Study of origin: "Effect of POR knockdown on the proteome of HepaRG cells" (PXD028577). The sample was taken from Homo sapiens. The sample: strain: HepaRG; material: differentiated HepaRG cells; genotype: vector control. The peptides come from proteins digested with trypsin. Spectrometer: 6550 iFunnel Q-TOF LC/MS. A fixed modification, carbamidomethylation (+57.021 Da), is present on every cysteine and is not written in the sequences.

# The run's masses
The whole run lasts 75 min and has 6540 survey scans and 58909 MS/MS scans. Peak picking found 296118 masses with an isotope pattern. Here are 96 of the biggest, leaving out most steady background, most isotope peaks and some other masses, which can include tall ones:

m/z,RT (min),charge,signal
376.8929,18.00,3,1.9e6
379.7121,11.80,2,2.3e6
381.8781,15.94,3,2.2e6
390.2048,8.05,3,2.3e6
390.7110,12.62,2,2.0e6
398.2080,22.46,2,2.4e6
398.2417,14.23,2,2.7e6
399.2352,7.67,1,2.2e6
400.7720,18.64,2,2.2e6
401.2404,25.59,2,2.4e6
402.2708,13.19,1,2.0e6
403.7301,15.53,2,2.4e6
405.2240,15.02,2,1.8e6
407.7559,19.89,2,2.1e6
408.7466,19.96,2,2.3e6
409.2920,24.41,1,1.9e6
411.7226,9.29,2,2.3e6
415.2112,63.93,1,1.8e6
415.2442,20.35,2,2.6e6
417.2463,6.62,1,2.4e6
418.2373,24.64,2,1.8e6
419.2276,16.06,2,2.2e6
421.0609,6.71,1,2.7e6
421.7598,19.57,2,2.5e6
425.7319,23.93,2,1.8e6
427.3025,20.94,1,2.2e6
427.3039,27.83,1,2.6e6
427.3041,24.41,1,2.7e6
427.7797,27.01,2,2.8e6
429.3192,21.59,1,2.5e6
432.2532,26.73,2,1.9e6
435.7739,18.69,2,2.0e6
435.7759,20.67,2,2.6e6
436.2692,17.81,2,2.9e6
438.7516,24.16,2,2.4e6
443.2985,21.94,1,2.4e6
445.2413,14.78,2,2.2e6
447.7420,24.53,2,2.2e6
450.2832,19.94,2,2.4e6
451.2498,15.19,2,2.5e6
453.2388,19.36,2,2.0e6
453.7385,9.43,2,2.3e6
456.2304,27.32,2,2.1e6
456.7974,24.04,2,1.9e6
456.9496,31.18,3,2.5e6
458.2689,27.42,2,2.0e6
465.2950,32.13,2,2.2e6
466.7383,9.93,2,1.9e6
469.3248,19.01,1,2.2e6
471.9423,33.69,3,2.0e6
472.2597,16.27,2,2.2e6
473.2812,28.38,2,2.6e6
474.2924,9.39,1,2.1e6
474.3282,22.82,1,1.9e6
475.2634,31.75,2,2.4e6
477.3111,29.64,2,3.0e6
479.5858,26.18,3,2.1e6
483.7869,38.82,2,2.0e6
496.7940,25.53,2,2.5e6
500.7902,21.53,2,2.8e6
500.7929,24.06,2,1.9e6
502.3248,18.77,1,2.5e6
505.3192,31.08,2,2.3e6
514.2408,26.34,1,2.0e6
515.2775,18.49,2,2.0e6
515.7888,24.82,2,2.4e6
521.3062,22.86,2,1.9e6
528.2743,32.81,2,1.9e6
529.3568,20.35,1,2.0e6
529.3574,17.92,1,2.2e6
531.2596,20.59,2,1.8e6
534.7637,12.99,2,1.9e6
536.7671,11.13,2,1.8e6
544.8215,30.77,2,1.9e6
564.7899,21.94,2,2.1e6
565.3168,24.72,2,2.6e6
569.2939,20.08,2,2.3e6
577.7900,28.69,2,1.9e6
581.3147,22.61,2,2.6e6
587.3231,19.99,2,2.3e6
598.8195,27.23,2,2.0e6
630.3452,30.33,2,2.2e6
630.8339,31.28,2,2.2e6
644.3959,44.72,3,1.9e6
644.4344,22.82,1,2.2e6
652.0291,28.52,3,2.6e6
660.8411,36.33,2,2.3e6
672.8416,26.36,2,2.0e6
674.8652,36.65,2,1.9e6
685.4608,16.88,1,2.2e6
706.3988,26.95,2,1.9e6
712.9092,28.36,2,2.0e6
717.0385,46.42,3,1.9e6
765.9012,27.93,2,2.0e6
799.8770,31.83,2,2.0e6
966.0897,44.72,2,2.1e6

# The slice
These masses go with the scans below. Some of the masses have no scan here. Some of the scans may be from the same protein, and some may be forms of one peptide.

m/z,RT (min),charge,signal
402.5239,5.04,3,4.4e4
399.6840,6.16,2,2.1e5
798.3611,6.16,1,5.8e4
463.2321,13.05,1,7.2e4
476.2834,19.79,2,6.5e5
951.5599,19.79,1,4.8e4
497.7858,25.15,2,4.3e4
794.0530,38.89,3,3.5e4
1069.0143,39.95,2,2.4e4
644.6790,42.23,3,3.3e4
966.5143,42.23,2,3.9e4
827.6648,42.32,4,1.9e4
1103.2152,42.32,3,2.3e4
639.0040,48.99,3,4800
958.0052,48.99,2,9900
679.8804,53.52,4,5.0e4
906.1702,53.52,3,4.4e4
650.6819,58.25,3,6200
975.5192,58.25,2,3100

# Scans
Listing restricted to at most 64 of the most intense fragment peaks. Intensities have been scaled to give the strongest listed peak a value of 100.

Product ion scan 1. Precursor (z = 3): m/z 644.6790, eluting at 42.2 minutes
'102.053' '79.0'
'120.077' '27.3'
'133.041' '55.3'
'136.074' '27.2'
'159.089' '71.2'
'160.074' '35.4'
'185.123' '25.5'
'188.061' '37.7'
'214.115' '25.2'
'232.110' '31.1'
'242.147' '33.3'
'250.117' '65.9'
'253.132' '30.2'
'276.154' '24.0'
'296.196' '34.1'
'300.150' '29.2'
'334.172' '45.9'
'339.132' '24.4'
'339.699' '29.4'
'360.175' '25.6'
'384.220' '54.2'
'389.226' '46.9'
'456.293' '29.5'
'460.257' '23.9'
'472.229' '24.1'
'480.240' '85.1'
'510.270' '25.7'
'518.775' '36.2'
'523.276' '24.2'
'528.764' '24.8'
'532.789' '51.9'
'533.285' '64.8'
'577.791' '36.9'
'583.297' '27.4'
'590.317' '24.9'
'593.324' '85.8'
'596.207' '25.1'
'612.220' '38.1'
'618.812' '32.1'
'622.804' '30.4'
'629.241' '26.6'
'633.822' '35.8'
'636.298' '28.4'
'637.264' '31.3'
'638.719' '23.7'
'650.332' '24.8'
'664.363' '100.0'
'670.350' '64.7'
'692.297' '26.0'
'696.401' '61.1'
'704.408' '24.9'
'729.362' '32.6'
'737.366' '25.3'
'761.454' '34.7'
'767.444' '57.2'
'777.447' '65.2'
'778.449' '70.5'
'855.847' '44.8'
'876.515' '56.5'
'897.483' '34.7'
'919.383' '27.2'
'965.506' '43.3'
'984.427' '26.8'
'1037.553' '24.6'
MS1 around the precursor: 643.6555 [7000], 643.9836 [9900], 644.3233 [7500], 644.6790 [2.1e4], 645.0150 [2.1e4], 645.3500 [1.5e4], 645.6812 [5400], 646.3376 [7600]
Top hit: QLIQGGVAECVLALGFEK
Certainty: 0.99
Peak labels: 276.154: y2 +EK; 480.240: y4 +GF; 593.324: y5 +L; 664.363: y6 +A; 777.447: y7 +L; 389.226: y7^2; 876.515: y8 +V; 518.775: y9^2 +C; 583.297: y10^2 +E; 618.812: y11^2 +A; 242.147: b2 +QL; 696.401: b7; 767.444: b8 +A; 232.110: y4-NH3^2; 214.115: internal GGV; 102.053: Imm-E; 120.077: Imm-F; 133.041: Imm-C(cam)

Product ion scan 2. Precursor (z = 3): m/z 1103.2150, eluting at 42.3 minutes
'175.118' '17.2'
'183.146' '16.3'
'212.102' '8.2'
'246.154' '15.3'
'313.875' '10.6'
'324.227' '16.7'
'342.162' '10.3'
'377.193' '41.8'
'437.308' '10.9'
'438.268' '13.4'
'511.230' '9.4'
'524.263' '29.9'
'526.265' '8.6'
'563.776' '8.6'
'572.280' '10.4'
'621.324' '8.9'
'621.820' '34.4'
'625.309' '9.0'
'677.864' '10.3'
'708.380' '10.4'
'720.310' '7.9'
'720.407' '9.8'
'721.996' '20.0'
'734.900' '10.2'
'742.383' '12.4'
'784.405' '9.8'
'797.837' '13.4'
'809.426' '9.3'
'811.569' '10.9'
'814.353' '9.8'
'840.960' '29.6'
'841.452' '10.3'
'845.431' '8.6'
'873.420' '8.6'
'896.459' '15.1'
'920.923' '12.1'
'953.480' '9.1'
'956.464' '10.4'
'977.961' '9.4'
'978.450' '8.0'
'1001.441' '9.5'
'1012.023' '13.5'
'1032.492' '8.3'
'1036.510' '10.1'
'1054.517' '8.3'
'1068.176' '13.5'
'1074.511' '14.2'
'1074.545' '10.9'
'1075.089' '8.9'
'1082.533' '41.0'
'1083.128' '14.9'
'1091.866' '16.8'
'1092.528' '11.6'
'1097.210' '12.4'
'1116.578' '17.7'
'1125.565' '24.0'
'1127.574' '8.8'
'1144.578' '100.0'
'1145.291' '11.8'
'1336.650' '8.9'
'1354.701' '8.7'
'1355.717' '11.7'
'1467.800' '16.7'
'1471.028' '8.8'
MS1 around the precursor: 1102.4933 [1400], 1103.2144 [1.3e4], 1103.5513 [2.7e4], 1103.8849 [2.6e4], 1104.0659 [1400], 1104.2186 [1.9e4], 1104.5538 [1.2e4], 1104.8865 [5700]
Top hit: AIYHSLGMTGIPIINVNNNCATGSTALFMAR
Certainty: 0.99
Peak labels: 175.118: y1 +R; 246.154: y2 +A; 377.193: y3 +M; 524.263: y4 +F; 708.380: y6 +AL; 809.426: y7 +T; 896.459: y8 +S; 953.480: y9 +G; 1054.517: y10 +T; 1125.565: y11 +A; 814.353: y15^2; 920.923: y17^2 +NV; 1082.533: y20^2 +PII; 572.280: b5; 742.383: b7 +LG; 873.420: b8 +M; 1144.578: b11 +TGI; 621.324: b12^2 +P; 1354.701: b13 +I; 677.864: b13^2; 1467.800: b14 +I; 840.960: b16^2 +NV; 1012.023: b19^2 +NNN; 1127.574: b21^2 +CA; 1036.510: y10-H2O; 956.464: b9-H2O; 563.776: b11-H2O^2; 845.431: a8; 1116.578: a11; 1097.210: p-H2O^3; 324.227: internal IPI; 437.308: internal IPII; 438.268: internal PIIN

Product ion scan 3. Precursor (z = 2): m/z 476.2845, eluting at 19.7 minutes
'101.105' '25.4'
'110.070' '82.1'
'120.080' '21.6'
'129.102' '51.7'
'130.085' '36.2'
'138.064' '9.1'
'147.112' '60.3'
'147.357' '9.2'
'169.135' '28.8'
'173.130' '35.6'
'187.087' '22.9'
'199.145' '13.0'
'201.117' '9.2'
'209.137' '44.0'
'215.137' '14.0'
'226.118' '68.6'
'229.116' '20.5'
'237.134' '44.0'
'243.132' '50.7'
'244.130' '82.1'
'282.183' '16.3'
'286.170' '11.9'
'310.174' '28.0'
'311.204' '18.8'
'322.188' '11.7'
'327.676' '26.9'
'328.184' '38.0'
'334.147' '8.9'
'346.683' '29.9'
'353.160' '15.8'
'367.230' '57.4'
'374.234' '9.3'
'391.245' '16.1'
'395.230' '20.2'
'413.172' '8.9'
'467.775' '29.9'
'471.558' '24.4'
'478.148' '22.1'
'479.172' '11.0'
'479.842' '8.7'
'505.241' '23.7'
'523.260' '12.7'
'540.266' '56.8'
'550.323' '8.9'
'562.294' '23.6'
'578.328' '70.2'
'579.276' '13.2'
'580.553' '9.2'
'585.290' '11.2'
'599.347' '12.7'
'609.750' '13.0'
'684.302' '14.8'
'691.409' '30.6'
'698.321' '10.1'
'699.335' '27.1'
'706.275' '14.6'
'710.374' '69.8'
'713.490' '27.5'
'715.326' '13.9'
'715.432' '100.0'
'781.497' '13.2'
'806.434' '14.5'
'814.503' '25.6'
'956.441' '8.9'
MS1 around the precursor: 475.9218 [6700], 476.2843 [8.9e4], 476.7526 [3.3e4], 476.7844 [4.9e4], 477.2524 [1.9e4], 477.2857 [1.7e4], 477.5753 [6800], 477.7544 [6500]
Top hit: HVDLLINK
Certainty: 0.99
Peak labels: 147.112: y1 +K; 374.234: y3 +IN; 715.432: y6 +DLL; 814.503: y7 +V; 237.134: b2 +HV; 578.328: b5 +DLL; 691.409: b6 +I; 129.102: y1-H2O; 130.085: y1-NH3; 244.130: y2-NH3; 334.147: b3-H2O; 209.137: a2; 467.775: p-NH3^2; 328.184: internal VDL; 110.070: Imm-H

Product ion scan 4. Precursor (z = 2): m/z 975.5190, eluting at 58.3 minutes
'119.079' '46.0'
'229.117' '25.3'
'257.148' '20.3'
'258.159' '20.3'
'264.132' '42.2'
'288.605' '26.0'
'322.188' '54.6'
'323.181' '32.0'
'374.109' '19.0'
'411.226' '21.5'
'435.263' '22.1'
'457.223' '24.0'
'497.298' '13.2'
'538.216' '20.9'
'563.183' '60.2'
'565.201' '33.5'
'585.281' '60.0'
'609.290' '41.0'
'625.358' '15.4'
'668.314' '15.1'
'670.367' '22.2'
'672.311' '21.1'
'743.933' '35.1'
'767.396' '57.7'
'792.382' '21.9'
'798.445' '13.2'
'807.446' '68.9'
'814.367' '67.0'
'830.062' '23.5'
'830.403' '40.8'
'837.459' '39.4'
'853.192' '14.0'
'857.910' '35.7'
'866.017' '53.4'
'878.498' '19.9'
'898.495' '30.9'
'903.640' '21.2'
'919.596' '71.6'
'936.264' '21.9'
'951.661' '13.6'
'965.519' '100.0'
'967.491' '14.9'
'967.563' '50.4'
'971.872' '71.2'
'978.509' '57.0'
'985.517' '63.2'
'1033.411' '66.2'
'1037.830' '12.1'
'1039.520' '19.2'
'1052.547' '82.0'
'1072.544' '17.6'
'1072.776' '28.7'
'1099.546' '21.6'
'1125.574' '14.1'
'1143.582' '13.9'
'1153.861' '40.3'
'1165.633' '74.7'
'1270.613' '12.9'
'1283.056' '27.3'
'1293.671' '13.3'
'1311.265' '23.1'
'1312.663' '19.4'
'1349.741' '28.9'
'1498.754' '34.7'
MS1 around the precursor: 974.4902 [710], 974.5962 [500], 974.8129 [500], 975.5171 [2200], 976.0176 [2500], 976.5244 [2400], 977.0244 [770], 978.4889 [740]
Top hit: EVTVQDLLSSASVWLFR
Certainty: 0.99
Peak labels: 322.188: y2 +FR; 435.263: y3 +L; 807.446: y6 +SVW; 878.498: y7 +A; 965.519: y8 +S; 1052.547: y9 +S; 1165.633: y10 +L; 229.117: b2 +EV; 672.311: b6; 898.495: b8 +LL; 985.517: b9 +S; 1072.544: b10 +S; 1143.582: b11 +A; 411.226: b4-H2O; 767.396: b7-H2O; 967.491: b9-H2O; 1125.574: b11-H2O; 1312.663: b13-NH3; 1498.754: b14-NH3

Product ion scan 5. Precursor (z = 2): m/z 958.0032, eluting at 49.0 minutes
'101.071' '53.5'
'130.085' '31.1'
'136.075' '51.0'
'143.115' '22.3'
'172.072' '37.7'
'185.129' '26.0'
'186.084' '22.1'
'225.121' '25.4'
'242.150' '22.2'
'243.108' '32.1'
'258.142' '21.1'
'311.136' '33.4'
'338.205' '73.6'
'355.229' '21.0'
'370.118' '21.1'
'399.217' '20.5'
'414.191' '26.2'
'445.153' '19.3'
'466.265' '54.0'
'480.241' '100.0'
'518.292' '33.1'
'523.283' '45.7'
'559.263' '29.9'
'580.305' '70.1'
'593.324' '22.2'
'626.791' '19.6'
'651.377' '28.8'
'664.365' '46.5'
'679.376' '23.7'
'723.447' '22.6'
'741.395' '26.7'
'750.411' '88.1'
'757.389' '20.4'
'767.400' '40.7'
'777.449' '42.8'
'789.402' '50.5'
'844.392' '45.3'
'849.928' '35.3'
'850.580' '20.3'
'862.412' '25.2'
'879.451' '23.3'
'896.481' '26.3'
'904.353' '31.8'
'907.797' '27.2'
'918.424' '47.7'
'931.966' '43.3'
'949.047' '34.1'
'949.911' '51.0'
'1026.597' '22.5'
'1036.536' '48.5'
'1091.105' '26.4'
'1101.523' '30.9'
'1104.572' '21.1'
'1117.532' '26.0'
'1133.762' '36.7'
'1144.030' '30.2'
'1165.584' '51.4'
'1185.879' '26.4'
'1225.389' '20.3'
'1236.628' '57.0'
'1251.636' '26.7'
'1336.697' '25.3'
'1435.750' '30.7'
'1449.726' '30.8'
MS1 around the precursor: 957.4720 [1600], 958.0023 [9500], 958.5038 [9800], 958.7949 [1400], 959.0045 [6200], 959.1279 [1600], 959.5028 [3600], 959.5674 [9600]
Against scan 1, the neutral mass is about 17.02 Da lighter. Recurring here: scan 1's y4, y5, y6 and y7. Shifted by that mass: scan 1's b2 to 225.121, b7 to 679.376, b8 to 750.411.
Top hit: [Gln->pyro-Glu]-QLIQGGVAECVLALGFEK
Certainty: 0.99
Peak labels: 480.241: y4; 593.324: y5 +L; 664.365: y6 +A; 777.449: y7 +L; 1036.536: y9 +CV; 1165.584: y10 +E; 1236.628: y11 +A; 1449.726: y14 +GGV; 789.402: y15^2 +Q; 225.121: b2 +[Gln->pyro-Glu]-QL; 338.205: b3 +I; 466.265: b4 +Q; 523.283: b5 +G; 580.305: b6 +G; 679.376: b7 +V; 750.411: b8 +A; 879.451: b9 +E; 1251.636: b12 +CVL; 1435.750: b14 +AL; 130.085: y1-NH3; 258.142: y2-H2O; 862.412: b9-NH3; 651.377: a7; 185.129: internal LA; 186.084: internal QG; 242.150: internal IQ; 243.108: internal QGG; 355.229: internal LIQ; 101.071: Imm-Q

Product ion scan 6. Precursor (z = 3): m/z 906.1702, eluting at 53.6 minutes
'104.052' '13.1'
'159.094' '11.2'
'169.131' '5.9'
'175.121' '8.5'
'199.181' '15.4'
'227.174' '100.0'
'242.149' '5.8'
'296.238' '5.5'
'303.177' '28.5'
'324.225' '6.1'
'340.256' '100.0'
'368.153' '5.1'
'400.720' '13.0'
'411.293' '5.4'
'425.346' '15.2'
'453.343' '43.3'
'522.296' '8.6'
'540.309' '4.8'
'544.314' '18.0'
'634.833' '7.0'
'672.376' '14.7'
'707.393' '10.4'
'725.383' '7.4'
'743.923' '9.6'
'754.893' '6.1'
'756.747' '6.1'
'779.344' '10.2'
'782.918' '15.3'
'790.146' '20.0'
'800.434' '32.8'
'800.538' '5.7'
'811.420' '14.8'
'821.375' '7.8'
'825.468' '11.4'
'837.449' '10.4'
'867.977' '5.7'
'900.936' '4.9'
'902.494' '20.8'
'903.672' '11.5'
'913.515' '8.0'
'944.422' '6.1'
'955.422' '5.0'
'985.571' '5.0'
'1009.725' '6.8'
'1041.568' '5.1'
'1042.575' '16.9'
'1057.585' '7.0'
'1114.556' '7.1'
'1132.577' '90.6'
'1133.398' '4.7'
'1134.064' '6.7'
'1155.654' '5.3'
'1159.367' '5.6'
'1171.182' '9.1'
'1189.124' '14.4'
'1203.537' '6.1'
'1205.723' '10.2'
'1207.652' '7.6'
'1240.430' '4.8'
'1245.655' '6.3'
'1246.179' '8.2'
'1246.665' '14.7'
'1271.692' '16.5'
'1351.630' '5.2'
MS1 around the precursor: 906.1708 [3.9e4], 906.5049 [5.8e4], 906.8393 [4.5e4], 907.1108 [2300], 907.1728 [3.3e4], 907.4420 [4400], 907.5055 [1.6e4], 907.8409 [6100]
Top hit: ILLIPVDGSHWLSMLGAIQQLQQR
Certainty: 0.90
Peak labels: 175.121: y1 +R; 303.177: y2 +Q; 544.314: y4 +LQ; 672.376: y5 +Q; 800.434: y6 +Q; 400.720: y6^2; 913.515: y7 +I; 1041.568: y9 +GA; 1132.577: y20^2; 1189.124: y21^2 +I; 1245.655: y22^2 +L; 227.174: b2 +IL; 340.256: b3 +L; 453.343: b4 +I; 902.494: b17^2; 1207.652: b22^2; 1271.692: b23^2 +Q; 634.833: y11-NH3^2; 707.393: b13-H2O^2; 199.181: a2; 425.346: a4; 242.149: internal IQ; 324.225: internal LIP; 104.052: Imm-M; 159.094: Imm-W

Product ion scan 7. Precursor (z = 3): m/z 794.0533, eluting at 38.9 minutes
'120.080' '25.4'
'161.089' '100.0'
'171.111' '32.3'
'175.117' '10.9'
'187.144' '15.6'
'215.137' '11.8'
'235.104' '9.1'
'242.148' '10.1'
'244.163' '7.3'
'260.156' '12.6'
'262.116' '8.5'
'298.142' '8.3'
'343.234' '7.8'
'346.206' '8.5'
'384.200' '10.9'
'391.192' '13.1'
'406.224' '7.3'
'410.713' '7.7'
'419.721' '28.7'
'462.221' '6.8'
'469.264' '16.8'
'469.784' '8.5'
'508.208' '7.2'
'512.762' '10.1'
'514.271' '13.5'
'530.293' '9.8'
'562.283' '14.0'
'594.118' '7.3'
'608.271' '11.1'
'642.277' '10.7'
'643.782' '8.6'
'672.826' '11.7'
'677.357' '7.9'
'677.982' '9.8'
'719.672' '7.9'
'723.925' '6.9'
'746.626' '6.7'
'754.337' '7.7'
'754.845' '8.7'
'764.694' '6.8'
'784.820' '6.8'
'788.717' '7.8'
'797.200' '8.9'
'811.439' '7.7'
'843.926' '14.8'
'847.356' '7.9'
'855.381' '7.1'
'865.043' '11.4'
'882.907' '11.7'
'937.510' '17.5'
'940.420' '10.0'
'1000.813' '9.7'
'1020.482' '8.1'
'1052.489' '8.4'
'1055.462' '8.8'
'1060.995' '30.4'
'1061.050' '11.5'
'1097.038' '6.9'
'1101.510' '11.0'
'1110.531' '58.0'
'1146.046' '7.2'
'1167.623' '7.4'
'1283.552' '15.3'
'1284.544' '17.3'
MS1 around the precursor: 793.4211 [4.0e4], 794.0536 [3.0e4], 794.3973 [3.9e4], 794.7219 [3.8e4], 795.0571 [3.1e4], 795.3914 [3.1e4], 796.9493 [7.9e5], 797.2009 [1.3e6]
Top hit: DKFSEFWDLDPEVRPTSAVAA
Certainty: 0.90
Peak labels: 161.089: y2 +AA; 260.156: y3 +V; 391.192: b3 +DKF; 754.337: b6 +SEF; 940.420: b7 +W; 1283.552: b10 +DLD; 642.277: b10^2; 882.907: b14^2; 1060.995: b18^2; 1110.531: b19^2 +V; 1146.046: b20^2 +A; 242.148: y3-H2O; 1052.489: b18-NH3^2; 1101.510: b19-H2O^2; 120.080: Imm-F

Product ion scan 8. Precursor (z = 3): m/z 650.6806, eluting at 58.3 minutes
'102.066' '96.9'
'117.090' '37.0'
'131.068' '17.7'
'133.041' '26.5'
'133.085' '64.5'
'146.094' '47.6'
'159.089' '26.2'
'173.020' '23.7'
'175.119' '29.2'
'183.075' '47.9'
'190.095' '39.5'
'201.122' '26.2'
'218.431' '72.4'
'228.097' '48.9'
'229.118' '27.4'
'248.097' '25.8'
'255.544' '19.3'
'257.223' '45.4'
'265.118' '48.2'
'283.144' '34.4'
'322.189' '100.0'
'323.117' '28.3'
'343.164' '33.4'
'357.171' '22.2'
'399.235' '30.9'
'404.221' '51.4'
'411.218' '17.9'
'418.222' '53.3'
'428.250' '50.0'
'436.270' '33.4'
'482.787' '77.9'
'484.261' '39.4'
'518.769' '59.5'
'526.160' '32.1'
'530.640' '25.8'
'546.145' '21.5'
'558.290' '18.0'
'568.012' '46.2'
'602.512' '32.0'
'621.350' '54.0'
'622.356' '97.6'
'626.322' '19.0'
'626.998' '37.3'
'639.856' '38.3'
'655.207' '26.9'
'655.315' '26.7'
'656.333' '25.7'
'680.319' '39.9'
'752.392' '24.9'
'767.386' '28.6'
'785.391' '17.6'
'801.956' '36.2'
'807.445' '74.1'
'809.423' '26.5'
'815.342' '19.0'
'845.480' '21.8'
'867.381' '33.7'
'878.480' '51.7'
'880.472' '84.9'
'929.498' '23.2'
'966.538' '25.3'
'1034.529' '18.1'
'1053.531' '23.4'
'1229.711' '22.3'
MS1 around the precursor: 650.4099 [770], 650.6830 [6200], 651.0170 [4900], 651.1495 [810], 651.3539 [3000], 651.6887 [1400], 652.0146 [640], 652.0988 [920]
Same neutral mass as scan 4, in a different charge state and at about the same time. The peaks in common include that scan's b2, y2, y6 and y7.
Top hit: EVTVQDLLSSASVWLFR
Certainty: 0.99
Peak labels: 175.119: y1 +R; 322.189: y2 +F; 621.350: y4 +WL; 807.445: y6 +SV; 878.480: y7 +A; 639.856: y11^2; 229.118: b2 +EV; 785.391: b7; 1034.529: y9-H2O; 752.392: y13-H2O^2; 411.218: b4-H2O; 767.386: b7-H2O; 880.472: b8-H2O; 201.122: a2; 399.235: internal VWL; 428.250: internal VTVQ; 159.089: Imm-W

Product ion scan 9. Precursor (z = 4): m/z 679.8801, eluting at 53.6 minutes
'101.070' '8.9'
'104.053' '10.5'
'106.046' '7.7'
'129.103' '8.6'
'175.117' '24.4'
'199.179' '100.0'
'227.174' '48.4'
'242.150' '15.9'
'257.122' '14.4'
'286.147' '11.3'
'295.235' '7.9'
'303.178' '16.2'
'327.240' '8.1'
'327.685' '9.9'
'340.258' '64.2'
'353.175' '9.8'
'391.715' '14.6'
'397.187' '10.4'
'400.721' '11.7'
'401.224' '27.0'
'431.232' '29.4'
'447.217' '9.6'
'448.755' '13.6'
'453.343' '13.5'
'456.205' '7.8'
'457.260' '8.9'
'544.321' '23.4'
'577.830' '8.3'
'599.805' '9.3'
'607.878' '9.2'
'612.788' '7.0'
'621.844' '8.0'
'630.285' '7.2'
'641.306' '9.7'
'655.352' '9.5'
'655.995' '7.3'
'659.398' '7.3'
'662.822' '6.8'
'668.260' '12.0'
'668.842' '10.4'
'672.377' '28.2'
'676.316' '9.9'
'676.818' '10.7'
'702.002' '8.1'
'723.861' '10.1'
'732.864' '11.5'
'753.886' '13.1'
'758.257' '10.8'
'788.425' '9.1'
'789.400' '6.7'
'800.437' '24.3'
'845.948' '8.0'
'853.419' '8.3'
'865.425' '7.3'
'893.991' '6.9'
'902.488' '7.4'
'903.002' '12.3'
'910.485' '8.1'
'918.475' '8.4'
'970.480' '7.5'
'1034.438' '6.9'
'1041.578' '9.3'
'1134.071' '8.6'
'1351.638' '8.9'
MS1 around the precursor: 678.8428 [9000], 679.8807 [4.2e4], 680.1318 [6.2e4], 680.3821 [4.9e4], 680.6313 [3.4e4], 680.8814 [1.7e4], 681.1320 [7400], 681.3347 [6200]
The same neutral mass as scan 6, in a different charge state and at about the same time. Shared peaks include scan 6's b17^2, y1, y2, y4, y5, y6, y6^2 and y9.
Top hit: ILLIPVDGSHWLSMLGAIQQLQQR
Certainty: 0.99
Peak labels: 175.117: y1 +R; 303.178: y2 +Q; 431.232: y3 +Q; 544.321: y4 +L; 672.377: y5 +Q; 800.437: y6 +Q; 400.721: y6^2; 457.260: y7^2 +I; 1041.578: y9 +GA; 577.830: y10^2 +L; 227.174: b2 +IL; 340.258: b3 +L; 453.343: b4 +I; 902.488: b17^2; 286.147: y2-NH3; 655.352: y5-NH3; 448.755: y7-NH3^2; 199.179: a2; 242.150: internal IQ; 257.122: internal QQ; 456.205: internal PVDGS; 101.070: Imm-Q; 104.053: Imm-M

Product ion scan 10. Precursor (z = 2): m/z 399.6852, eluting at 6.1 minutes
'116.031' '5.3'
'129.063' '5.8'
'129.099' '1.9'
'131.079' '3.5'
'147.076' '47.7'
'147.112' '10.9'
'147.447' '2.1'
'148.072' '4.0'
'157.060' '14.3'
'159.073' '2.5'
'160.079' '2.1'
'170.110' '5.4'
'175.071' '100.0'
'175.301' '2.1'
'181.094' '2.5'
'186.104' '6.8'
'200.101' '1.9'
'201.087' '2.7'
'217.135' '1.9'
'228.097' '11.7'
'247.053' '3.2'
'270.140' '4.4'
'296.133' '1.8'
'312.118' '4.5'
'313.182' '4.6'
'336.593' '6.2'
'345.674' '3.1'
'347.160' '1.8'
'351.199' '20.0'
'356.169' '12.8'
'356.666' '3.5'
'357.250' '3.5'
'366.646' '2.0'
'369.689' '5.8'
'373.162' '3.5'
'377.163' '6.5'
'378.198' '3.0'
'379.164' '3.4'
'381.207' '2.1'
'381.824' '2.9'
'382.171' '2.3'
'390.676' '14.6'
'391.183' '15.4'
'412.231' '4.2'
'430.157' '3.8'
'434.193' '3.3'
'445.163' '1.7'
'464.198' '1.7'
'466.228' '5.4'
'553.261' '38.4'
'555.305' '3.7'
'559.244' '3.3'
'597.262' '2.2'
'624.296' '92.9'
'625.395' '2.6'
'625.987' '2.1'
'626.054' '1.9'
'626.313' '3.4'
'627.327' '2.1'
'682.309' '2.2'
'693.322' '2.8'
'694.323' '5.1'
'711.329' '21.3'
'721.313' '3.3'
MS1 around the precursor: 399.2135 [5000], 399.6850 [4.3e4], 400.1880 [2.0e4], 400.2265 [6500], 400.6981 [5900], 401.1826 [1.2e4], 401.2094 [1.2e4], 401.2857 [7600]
Top hit: SSASDGFK
Certainty: 0.99
Peak labels: 147.112: y1 +K; 351.199: y3 +GF; 466.228: y4 +D; 553.261: y5 +S; 624.296: y6 +A; 711.329: y7 +S; 356.169: y7^2; 175.071: b2 +SS; 693.322: y7-H2O; 347.160: y7-H2O^2; 157.060: b2-H2O; 228.097: b3-H2O; 430.157: b5-H2O; 147.076: a2; 390.676: p-H2O^2

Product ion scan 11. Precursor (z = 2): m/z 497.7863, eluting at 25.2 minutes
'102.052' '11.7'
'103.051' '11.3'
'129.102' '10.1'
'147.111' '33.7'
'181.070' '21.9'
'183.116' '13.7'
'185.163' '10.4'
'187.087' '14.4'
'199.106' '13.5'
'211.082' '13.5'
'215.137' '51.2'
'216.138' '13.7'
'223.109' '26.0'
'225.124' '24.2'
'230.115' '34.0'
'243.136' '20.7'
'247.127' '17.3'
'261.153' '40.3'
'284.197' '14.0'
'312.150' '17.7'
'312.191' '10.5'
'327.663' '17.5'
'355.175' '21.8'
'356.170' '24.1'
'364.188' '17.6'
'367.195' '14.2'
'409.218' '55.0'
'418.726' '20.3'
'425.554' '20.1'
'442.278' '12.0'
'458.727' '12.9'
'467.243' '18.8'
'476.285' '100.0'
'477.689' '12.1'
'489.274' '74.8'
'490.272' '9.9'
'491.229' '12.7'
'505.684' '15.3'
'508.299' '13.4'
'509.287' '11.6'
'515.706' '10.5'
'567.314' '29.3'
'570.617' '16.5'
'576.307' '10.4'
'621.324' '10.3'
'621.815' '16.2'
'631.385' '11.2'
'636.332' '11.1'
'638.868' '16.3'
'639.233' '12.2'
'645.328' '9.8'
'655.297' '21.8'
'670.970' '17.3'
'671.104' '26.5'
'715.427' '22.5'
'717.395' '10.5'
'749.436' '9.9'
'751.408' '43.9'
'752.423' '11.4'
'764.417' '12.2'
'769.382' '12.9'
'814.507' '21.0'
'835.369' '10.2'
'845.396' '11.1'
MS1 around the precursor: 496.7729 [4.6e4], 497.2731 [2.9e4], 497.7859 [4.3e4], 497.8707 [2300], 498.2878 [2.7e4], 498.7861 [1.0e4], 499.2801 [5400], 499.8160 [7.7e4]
Relative to scan 3, this peptide measures about 43.00 Da heavier. Shared peaks include scan 3's y1 and y6. Shifted by that mass: that scan's b5 to 621.324.
Top hit: [Carbamyl]-HVDLLINK
Certainty: 0.65
Lower-ranked matches: another sequence or form, 0.35
Peak labels: 147.111: y1 +K; 261.153: y2 +N; 715.427: y6; 181.070: b1 +[Carbamyl]-H; 621.324: b5; 129.102: y1-H2O; 489.274: p-NH3^2

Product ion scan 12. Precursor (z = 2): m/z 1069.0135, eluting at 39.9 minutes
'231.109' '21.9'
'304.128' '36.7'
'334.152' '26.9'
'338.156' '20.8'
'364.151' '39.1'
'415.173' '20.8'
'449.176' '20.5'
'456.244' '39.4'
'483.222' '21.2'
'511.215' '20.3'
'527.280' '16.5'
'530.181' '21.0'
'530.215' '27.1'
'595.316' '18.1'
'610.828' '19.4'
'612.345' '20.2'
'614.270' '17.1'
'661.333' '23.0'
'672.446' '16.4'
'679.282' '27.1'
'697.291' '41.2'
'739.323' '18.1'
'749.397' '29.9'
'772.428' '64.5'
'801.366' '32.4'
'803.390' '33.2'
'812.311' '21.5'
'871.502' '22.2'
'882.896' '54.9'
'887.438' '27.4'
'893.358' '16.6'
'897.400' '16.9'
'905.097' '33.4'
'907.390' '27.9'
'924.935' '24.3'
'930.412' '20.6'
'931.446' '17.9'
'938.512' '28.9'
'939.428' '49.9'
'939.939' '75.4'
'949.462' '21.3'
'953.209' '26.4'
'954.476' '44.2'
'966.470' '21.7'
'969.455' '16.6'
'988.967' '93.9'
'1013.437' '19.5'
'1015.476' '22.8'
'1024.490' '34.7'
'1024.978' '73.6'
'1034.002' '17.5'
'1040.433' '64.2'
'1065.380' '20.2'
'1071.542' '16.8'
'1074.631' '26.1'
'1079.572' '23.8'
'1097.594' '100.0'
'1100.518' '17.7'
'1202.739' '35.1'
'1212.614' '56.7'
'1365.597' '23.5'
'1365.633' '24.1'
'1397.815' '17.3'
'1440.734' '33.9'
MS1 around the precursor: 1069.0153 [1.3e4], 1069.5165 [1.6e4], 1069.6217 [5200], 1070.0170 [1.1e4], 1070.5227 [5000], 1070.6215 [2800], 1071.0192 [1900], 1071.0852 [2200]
Relative to scan 7, the neutral mass is about 243.13 Da lighter. Moved by the same mass, divided by the ion's charge: scan 7's b6 to 511.215 (b4 here), b7 to 697.291 (b5 here), b10 to 1040.433 (b8 here), b18^2 to 939.428 (b16^2 here), b19^2 to 988.967 (b17^2 here).
Top hit: FSEFWDLDPEVRPTSAVAA
Certainty: 0.99
Peak labels: 772.428: y8; 871.502: y9 +V; 1097.594: y11 +PE; 1212.614: y12 +D; 1440.734: y14 +DL; 887.438: y16^2 +FW; 364.151: b3 +FSE; 511.215: b4 +F; 697.291: b5 +W; 812.311: b6 +D; 1040.433: b8 +LD; 1365.597: b11 +PEV; 939.428: b16^2; 988.967: b17^2 +V; 1024.490: b18^2 +A; 1079.572: y11-H2O; 679.282: b5-H2O; 907.390: b7-H2O; 801.366: b13-NH3^2; 1015.476: b18-H2O^2; 483.222: a4; 334.152: internal FW; 456.244: internal PTSAV; 527.280: internal PTSAVA

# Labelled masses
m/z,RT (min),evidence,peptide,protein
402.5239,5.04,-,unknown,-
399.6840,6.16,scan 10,SSASDGFK,SCP2
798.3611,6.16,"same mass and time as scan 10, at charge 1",SSASDGFK,SCP2
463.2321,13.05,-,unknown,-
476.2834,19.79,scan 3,HVDLLINK,SCP2
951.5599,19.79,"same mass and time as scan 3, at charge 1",HVDLLINK,SCP2
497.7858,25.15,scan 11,[Carbamyl]-HVDLLINK (uncertain),"SCP2, if the peptide is right"
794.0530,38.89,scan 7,DKFSEFWDLDPEVRPTSAVAA,APOC3
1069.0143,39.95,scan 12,FSEFWDLDPEVRPTSAVAA,APOC3
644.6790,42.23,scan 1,QLIQGGVAECVLALGFEK,SCP2
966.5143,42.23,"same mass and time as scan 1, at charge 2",QLIQGGVAECVLALGFEK,SCP2
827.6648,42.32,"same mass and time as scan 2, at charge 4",AIYHSLGMTGIPIINVNNNCATGSTALFMAR,SCP2
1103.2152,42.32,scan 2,AIYHSLGMTGIPIINVNNNCATGSTALFMAR,SCP2
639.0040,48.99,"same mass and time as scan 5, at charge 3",[Gln->pyro-Glu]-QLIQGGVAECVLALGFEK,SCP2
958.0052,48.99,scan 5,[Gln->pyro-Glu]-QLIQGGVAECVLALGFEK,SCP2
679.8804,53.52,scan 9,ILLIPVDGSHWLSMLGAIQQLQQR,UGT1A1
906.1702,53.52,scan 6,ILLIPVDGSHWLSMLGAIQQLQQR,UGT1A1
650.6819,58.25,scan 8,EVTVQDLLSSASVWLFR,UGT1A1
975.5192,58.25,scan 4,EVTVQDLLSSASVWLFR,UGT1A1

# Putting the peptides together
- Scans 1, 2, 3, 5 and 10: 4 peptides of Sterol carrier protein 2 (SCP2, P22307). These scans cover residues 75-123, 143-150 and 425-432 of its 547 residues. Scan 11 may belong here too.
- Scans 4, 6, 8 and 9: 2 peptides of UDP-glucuronosyltransferase 1A1 (UGT1A1, P22309). These scans cover residues 30-53 and 241-257 of its 533 residues.
- Scans 7 and 12: 2 peptides of Apolipoprotein C-III (APOC3, P02656). These scans cover residues 79-99 of its 99 residues.